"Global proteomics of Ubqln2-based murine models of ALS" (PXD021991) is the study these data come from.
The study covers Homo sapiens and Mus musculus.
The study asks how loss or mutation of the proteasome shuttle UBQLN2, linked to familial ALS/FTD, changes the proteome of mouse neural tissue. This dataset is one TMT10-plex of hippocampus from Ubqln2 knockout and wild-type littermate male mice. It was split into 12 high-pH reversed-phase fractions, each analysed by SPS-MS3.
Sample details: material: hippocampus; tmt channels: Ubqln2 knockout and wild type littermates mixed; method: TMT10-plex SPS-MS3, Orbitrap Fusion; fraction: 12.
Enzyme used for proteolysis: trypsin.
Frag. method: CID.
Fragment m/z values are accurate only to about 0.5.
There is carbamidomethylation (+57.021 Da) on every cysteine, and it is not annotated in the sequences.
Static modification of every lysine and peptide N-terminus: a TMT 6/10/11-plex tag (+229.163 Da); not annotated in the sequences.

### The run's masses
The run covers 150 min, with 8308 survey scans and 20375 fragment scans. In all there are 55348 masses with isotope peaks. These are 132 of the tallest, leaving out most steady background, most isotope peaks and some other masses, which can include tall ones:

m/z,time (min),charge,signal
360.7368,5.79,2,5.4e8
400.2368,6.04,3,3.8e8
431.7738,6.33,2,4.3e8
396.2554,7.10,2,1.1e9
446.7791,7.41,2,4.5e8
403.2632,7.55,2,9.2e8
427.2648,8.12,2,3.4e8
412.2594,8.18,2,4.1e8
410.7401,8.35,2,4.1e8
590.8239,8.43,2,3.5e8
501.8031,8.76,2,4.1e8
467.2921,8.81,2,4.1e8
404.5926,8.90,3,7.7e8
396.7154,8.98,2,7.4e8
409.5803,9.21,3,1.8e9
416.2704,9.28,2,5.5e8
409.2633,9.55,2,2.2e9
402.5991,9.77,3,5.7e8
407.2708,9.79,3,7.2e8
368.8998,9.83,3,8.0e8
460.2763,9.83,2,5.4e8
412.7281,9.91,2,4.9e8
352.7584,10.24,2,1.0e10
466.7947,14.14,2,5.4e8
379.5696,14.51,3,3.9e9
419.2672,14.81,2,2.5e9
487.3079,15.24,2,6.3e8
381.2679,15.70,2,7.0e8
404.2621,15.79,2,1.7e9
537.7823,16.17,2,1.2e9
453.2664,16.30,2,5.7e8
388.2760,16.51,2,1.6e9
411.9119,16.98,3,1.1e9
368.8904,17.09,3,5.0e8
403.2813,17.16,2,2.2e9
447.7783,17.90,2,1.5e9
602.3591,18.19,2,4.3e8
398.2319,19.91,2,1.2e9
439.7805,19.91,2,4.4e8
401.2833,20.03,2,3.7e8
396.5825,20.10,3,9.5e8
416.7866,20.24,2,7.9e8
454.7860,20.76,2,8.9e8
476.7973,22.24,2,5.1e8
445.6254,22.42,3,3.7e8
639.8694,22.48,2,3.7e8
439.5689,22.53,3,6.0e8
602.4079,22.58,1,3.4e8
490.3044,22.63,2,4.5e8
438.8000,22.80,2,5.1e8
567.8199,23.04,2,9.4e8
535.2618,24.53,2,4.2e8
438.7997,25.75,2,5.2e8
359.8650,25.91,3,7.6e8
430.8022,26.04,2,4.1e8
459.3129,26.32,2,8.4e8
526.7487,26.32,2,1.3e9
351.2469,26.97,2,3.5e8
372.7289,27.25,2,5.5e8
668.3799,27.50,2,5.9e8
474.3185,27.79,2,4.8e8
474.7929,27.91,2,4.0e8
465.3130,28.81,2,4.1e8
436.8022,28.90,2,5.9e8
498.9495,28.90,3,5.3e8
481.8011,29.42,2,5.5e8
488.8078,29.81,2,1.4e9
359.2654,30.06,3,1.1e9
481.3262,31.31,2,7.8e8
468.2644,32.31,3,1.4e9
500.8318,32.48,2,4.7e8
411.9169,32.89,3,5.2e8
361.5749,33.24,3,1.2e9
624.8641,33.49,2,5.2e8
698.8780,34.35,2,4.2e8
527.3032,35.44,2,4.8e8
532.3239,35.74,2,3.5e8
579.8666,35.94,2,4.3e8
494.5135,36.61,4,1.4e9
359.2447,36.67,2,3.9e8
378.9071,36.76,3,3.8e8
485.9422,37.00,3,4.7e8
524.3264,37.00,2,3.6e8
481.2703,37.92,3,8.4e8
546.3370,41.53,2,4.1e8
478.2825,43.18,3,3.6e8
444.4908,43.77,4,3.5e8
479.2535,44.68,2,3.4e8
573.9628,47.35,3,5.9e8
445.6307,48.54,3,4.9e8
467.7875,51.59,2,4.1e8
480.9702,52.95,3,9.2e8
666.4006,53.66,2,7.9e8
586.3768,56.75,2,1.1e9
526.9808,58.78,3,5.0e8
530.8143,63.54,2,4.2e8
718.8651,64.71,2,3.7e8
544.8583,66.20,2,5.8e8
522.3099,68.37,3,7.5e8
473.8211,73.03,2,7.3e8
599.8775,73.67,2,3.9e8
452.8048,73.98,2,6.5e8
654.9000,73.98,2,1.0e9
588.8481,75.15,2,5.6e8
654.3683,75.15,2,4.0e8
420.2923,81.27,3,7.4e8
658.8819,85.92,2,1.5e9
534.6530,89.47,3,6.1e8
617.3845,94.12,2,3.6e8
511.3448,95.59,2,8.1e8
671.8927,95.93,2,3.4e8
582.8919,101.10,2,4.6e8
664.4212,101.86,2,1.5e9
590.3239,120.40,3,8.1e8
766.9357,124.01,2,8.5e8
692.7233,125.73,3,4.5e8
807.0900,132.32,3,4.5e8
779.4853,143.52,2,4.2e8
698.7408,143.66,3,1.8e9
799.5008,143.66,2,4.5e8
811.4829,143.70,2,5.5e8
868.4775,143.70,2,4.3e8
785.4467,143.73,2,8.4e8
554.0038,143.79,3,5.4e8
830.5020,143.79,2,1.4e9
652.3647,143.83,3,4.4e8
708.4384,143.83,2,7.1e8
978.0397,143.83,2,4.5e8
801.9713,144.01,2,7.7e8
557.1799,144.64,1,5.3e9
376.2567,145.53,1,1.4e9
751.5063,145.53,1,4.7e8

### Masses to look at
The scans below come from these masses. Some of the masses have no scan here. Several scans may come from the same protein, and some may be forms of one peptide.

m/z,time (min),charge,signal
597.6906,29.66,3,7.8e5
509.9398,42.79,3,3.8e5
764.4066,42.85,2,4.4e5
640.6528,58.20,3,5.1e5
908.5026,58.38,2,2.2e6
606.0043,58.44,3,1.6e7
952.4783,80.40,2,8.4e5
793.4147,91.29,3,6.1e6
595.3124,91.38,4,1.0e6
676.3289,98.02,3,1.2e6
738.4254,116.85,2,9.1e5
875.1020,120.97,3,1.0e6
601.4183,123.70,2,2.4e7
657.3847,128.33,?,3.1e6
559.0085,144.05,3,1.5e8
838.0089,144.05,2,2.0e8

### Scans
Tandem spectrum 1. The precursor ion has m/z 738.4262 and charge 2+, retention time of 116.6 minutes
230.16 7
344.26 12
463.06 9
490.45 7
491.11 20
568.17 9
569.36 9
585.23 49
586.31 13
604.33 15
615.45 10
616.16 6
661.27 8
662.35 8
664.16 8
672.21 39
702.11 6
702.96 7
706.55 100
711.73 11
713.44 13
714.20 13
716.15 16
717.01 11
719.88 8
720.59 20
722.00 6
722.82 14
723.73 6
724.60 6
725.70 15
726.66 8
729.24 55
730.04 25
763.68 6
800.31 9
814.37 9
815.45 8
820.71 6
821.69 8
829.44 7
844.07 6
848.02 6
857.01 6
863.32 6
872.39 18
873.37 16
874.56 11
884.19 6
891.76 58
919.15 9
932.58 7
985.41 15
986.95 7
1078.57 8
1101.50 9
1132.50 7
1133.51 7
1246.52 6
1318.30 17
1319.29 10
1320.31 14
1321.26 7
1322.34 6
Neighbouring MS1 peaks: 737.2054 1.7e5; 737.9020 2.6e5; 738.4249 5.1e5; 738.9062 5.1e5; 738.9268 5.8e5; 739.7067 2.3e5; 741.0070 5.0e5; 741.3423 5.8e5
Fragment matches: 585.23 = y5, 872.39 = y8 +GTE, 985.41 = y9 +L, 1132.50 = y10 +F, 344.26 = b1 +N, 491.11 = b2 +F, 604.33 = b3 +L, 661.27 = b4 +G, 1101.50 = b8, 568.17 = y5-NH3, 463.06 = a2, 863.32 = a6, 729.24 = precursor-H2O^2
Hits:
1. NFLGTEPIISR (confidence 0.99)

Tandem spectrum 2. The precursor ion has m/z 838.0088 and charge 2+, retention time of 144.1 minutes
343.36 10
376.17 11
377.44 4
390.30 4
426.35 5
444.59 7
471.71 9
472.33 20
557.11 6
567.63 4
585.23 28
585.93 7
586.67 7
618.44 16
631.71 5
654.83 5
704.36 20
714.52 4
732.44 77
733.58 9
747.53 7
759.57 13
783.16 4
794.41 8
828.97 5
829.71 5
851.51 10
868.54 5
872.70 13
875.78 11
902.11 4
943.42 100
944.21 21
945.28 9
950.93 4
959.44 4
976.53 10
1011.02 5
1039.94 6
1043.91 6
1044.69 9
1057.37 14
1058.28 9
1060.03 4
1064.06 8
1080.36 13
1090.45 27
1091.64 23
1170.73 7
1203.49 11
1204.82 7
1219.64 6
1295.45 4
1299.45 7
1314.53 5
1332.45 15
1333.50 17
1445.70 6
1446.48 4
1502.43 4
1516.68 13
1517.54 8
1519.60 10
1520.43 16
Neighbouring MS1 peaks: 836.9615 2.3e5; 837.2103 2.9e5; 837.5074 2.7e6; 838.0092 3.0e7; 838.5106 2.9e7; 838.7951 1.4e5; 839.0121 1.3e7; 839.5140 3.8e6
Fragment matches: 376.17 = y1 +K, 618.44 = y3 +LE, 747.53 = y4 +E, 943.42 = y6 +PV, 1090.45 = y7 +F, 1203.49 = y8 +L, 1332.45 = y9 +E, 343.36 = b1 +L, 585.23 = b3 +EL, 732.44 = b4 +F, 1057.37 = b7 +PVE, 1170.73 = b8 +L, 1299.45 = b9 +E, 1314.53 = y9-H2O, 557.11 = a3, 704.36 = a4, 472.33 = b2 or y6^2, 828.97 = precursor-H2O^2, 733.58 = b4 M+1, 1058.28 = b7 M+1, 1091.64 = y7 M+1
Hits:
1. LELFPVELEK (confidence 0.99)

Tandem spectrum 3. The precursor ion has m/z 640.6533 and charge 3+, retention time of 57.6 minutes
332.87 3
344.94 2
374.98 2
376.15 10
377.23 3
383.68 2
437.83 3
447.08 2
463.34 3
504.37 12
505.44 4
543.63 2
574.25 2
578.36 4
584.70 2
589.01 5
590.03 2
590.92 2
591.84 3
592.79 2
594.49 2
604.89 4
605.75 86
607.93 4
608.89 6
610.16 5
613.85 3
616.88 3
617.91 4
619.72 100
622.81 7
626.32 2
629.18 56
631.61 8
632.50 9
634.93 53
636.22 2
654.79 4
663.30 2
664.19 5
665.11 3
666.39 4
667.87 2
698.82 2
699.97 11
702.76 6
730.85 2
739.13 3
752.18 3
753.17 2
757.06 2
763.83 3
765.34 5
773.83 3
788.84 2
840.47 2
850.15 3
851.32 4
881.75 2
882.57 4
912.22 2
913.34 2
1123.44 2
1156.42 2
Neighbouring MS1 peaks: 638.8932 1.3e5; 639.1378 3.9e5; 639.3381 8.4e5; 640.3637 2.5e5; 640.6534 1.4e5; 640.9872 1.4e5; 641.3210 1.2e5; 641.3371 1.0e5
Fragment matches: 376.15 = y1 +K, 504.37 = y2 +Q, 664.19 = y3 +C, 765.34 = y4 +T, 584.70 = y7^2 +CDQ, 666.39 = y8^2 +Y, 752.18 = b4, 912.22 = b5 +C, 629.18 = b8^2 +DQT, 619.72 = b8-H2O^2, 699.97 = b9-H2O^2, 634.93 = precursor-H2O^3, 505.44 = y2 M+1, 913.34 = b5 M+1
Hits:
1. M[+15.9949]VIYCDQTCQK (confidence 0.99)

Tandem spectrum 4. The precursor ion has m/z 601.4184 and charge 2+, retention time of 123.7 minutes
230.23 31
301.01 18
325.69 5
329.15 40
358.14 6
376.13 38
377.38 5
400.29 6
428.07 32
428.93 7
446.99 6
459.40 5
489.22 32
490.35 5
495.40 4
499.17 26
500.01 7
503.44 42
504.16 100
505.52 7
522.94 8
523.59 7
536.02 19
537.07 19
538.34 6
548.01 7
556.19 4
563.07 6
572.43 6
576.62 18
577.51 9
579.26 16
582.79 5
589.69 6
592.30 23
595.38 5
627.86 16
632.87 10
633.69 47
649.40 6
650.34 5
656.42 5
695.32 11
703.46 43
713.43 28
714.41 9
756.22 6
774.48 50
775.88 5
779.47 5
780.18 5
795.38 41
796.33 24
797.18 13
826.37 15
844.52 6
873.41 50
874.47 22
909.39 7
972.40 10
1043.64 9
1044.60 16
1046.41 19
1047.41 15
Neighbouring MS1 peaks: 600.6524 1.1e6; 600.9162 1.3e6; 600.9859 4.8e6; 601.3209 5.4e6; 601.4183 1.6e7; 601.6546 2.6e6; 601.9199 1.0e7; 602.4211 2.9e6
Fragment matches: 376.13 = y1 +K, 489.22 = y2 +L, 703.46 = y4 +TL, 774.48 = y5 +A, 873.41 = y6 +V, 329.15 = b1 +V, 428.07 = b2 +V, 499.17 = b3 +A, 713.43 = b5 +TL, 826.37 = b6 +L, 358.14 = y1-H2O, 695.32 = b5-H2O, 301.01 = a1, 400.29 = a2, 592.30 = precursor-H2O^2, 428.93 = b2 M+1, 490.35 = y2 M+1, 500.01 = b3 M+1, 714.41 = b5 M+1, 874.47 = y6 M+1
Hits:
1. VVATLLK (confidence 0.85)
2. another sequence or form (confidence 0.15)

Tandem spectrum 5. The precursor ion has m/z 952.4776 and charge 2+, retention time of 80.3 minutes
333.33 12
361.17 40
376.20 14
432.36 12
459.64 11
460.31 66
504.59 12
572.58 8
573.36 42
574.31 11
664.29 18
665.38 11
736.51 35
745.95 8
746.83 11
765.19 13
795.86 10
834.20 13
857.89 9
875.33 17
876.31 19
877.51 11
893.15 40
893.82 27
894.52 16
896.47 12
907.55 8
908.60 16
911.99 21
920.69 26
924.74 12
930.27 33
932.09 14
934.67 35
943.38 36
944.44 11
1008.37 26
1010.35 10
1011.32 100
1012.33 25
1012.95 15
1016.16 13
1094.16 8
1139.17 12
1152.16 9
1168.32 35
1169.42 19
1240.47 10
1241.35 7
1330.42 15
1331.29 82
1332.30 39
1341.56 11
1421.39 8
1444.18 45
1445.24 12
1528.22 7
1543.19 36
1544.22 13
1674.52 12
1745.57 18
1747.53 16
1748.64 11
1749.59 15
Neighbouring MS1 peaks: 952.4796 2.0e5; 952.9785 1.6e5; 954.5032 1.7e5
Against scan 3, this peptide measures about 16.00 Da lighter. Recurring here: scan 3's y1, y3 and y4. Shifted by that mass: scan 3's b4 to 736.51, b5 to 896.47.
Fragment matches: 376.20 = y1 +K, 664.29 = y3 +CQ, 765.19 = y4 +T, 893.15 = y5 +Q, 1008.37 = y6 +D, 1168.32 = y7 +C, 1331.29 = y8 +Y, 361.17 = b1 +M, 460.31 = b2 +V, 573.36 = b3 +I, 736.51 = b4 +Y, 896.47 = b5 +C, 1011.32 = b6 +D, 1240.47 = b8 +QT, 875.33 = y5-H2O, 876.31 = y5-NH3, 432.36 = a2, 504.59 = y6^2 or y2, 943.38 = precursor-H2O^2, 574.31 = b3 M+1, 1012.33 = b6 M+1, 1169.42 = y7 M+1, 1241.35 = b8 M+1, 1332.30 = y8 M+1
Hits:
1. MVIYCDQTCQK (confidence 0.99)

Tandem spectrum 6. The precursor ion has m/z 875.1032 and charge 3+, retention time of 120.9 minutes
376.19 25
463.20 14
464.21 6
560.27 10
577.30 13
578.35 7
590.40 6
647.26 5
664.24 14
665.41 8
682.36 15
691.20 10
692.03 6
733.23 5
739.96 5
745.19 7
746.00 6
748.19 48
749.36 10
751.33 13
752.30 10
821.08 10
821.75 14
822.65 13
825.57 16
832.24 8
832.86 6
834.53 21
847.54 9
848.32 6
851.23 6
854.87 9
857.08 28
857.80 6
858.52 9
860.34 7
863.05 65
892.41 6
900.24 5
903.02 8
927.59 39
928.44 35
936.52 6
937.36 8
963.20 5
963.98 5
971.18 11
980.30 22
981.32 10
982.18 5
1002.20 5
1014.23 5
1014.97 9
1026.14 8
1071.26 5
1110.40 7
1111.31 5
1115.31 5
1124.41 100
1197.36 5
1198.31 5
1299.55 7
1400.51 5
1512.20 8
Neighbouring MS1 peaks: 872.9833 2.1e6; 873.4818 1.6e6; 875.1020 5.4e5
Fragment matches: 376.19 = y1 +K, 463.20 = y2 +S, 577.30 = y3 +N, 664.24 = y4 +S, 751.33 = y5 +S, 1110.40 = y8 +ETE, 937.36 = y15^2, 1197.36 = b9, 821.75 = b13^2, 936.52 = b15^2 +TE, 980.30 = b16^2 +S, 1124.41 = b19^2 +SNS, 560.27 = y3-NH3, 647.26 = y4-NH3, 733.23 = y5-H2O, 739.96 = y12-H2O^2, 963.98 = y16-H2O^2, 860.34 = b6-H2O, 691.20 = b11-H2O^2, 863.05 = b14-H2O^2, 927.59 = b15-H2O^2, 578.35 = y3 M+1, 665.41 = y4 M+1, 1111.31 = y8 M+1
Hits:
1. GLDYAEM[+15.9949]TATTLETESSNSK picked at isotope +1 (confidence 0.90)

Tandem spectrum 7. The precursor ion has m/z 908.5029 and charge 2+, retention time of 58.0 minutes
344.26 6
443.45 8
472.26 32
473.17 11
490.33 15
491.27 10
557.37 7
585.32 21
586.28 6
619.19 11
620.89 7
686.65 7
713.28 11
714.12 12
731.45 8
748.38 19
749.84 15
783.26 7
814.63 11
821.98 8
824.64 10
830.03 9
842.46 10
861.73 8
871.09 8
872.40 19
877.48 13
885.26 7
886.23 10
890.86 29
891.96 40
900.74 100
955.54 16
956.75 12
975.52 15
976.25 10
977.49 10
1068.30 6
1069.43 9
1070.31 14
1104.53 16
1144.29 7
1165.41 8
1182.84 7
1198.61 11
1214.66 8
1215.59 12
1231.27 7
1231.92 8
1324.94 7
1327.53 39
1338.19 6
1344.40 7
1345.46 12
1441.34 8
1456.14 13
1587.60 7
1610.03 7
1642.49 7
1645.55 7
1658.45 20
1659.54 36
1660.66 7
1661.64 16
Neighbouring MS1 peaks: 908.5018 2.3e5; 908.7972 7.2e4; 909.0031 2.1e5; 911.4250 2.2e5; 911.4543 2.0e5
Fragment matches: 490.33 = y2 +NK, 748.38 = y4 +EE, 975.52 = y6 +NI, 344.26 = b1 +N, 472.26 = b2 +Q, 585.32 = b3 +L, 713.28 = b4 +Q, 955.54 = b6 +QN, 731.45 = y4-NH3, 1214.66 = y8-NH3, 557.37 = a3, 473.17 = b2 M+1, 586.28 = b3 M+1
Hits:
1. NQLQQNIEENK (confidence 0.99)

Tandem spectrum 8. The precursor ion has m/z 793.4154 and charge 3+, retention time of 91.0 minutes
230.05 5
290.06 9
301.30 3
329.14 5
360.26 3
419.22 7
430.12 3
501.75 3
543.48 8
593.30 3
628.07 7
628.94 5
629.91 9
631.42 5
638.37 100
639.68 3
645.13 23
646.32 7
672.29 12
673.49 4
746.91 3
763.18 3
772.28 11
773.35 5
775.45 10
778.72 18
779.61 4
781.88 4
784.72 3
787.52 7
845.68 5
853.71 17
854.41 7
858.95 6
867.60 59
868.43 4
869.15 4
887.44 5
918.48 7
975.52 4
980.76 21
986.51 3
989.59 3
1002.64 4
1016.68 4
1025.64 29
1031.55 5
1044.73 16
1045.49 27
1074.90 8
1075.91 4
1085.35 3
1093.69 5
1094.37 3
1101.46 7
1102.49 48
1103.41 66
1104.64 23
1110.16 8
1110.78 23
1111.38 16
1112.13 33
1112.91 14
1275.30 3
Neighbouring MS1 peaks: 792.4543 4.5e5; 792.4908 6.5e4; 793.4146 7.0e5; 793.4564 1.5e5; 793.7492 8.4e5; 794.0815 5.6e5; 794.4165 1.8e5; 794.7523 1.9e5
Fragment matches: 290.06 = y2 +DR, 419.22 = y3 +E, 645.13 = y5 +PE, 501.75 = y6^2 +K, 638.37 = y8^2 +CL, 853.71 = y12^2, 918.48 = y13^2 +E, 1025.64 = y15^2 +TL, 329.14 = b1 +V, 430.12 = b2 +T, 672.29 = b4 +LE, 887.44 = b6 +TN, 1103.41 = b8 +TD, 867.60 = b11^2 +CLK, 980.76 = b13^2 +PE, 1045.49 = b14^2 +E, 1102.49 = b15^2 +D, 646.32 = y5 M+1
Hits:
1. VTLETNTDCLKPEEDR (confidence 0.99)

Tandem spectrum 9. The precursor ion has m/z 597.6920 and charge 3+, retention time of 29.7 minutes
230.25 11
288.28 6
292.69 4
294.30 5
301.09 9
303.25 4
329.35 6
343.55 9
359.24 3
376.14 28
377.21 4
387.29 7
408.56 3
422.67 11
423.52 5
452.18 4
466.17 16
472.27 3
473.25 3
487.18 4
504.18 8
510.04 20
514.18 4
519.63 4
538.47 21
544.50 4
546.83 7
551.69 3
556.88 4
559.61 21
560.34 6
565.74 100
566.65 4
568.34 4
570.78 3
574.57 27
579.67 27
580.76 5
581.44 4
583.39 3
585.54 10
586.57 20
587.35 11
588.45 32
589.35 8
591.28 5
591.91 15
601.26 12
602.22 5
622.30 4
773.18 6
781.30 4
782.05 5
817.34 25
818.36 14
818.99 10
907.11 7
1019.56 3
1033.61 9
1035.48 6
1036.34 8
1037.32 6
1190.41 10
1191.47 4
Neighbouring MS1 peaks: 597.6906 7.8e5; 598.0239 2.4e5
Fragment matches: 376.14 = y1 +K, 504.18 = y2 +Q, 601.26 = y3 +P, 301.09 = y3^2, 294.30 = b1^2 +K, 343.55 = b2^2 +V, 422.67 = b4^2 +SA, 466.17 = b5^2 +S, 538.47 = b7^2 +SG, 1190.41 = b8 +D, 487.18 = y2-NH3, 510.04 = b6^2 or y8^2, 591.91 = precursor-H2O^3, 377.21 = y1 M+1, 602.22 = y3 M+1, 1191.47 = b8 M+1
Hits:
1. KVSASSGDPQK (confidence 0.99)

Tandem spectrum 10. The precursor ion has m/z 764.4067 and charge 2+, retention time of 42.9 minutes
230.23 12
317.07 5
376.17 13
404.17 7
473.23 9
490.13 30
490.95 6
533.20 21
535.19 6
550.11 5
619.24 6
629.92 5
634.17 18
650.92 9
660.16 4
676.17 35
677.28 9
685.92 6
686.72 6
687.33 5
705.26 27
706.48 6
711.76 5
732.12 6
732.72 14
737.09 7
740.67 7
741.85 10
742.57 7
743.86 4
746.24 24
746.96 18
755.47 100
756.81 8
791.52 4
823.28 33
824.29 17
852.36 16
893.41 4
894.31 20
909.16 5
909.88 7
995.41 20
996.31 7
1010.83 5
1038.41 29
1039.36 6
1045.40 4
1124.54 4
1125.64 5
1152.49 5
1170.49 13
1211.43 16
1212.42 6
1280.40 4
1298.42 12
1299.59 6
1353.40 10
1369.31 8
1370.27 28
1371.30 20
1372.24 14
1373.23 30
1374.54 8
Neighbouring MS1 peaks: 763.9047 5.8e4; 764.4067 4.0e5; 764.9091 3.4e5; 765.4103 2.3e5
Fragment matches: 376.17 = y1 +K, 490.13 = y2 +N, 619.24 = y3 +E, 676.17 = y4 +G, 823.28 = y5 +F, 894.31 = y6 +A, 995.41 = y7 +T, 1124.54 = y8 +E, 1211.43 = y9 +S, 317.07 = b1 +S, 404.17 = b2 +S, 533.20 = b3 +E, 634.17 = b4 +T, 705.26 = b5 +A, 852.36 = b6 +F, 1038.41 = b8 +GE, 1152.49 = b9 +N, 473.23 = y2-NH3, 687.33 = b5-H2O, 755.47 = precursor-H2O^2, 490.95 = y2 M+1, 677.28 = y4 M+1, 824.29 = y5 M+1, 996.31 = y7 M+1, 1039.36 = b8 M+1, 1212.42 = y9 M+1
Hits:
1. SSETAFGENK (confidence 0.99)

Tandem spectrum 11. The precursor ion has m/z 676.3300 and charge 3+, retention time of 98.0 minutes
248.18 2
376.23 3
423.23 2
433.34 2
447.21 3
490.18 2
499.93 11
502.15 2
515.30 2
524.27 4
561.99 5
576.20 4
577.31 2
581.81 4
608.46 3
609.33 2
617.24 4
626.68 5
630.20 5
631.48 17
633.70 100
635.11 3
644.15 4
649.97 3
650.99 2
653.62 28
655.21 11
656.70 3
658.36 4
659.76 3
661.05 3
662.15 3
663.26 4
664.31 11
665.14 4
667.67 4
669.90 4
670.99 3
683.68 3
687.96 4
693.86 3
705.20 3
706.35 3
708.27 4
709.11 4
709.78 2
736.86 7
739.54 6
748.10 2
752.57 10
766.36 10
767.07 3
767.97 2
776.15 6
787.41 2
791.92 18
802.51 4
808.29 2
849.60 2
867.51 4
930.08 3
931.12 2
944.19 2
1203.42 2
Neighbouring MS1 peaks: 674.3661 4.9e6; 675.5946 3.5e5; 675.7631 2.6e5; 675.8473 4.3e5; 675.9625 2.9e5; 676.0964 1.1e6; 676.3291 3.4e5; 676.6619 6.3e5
Fragment matches: 423.23 = y3 +FTR, 653.62 = y5 +ET, 766.36 = y6 +I, 655.21 = y12^2, 502.15 = b3 +NSA, 581.81 = b10^2, 631.48 = b11^2 +V, 687.96 = b12^2 +I, 752.57 = b13^2 +E
Hits:
1. NSAGCGPSSDVIETFTR (confidence 0.99)

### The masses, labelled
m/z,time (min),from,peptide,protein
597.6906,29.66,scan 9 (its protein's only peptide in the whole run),KVSASSGDPQK,Adora1 (rests on one peptide)
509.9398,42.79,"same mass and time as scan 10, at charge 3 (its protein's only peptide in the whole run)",SSETAFGENK,Azi2 (rests on one peptide)
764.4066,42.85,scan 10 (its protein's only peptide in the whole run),SSETAFGENK,Azi2 (rests on one peptide)
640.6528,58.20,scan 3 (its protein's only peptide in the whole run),M[+15.9949]VIYCDQTCQK,Ankmy2 (rests on one peptide)
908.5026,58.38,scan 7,NQLQQNIEENK,Ppp1r9a
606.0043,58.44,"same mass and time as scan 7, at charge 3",NQLQQNIEENK,Ppp1r9a
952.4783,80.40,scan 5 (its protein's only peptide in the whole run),MVIYCDQTCQK,Ankmy2 (rests on one peptide)
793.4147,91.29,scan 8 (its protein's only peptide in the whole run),VTLETNTDCLKPEEDR,Slk (rests on one peptide)
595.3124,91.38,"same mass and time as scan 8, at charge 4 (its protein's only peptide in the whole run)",VTLETNTDCLKPEEDR,Slk (rests on one peptide)
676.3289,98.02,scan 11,NSAGCGPSSDVIETFTR,Cntn1
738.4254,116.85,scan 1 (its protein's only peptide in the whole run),NFLGTEPIISR,Sema4f (rests on one peptide)
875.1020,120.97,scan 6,GLDYAEM[+15.9949]TATTLETESSNSK picked at isotope +1,Nbea
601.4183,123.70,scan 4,VVATLLK,Nbea
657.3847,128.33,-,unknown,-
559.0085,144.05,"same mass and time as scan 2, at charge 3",LELFPVELEK,Ppp1r9a (or a close relative)
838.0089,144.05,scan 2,LELFPVELEK,Ppp1r9a (or a close relative)

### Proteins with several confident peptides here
- Scans 2 and 7: 2 peptides of Neurabin-1 (Ppp1r9a, H3BJD6). These scans cover residues 501-510 and 717-727 of its 1292 residues. 1 of the peptides could also come from a close relative.
- Scans 4 and 6: 2 peptides of Neurobeachin (Nbea, Q9EPN1). These scans cover residues 837-843 and 1221-1240 of its 2936 residues.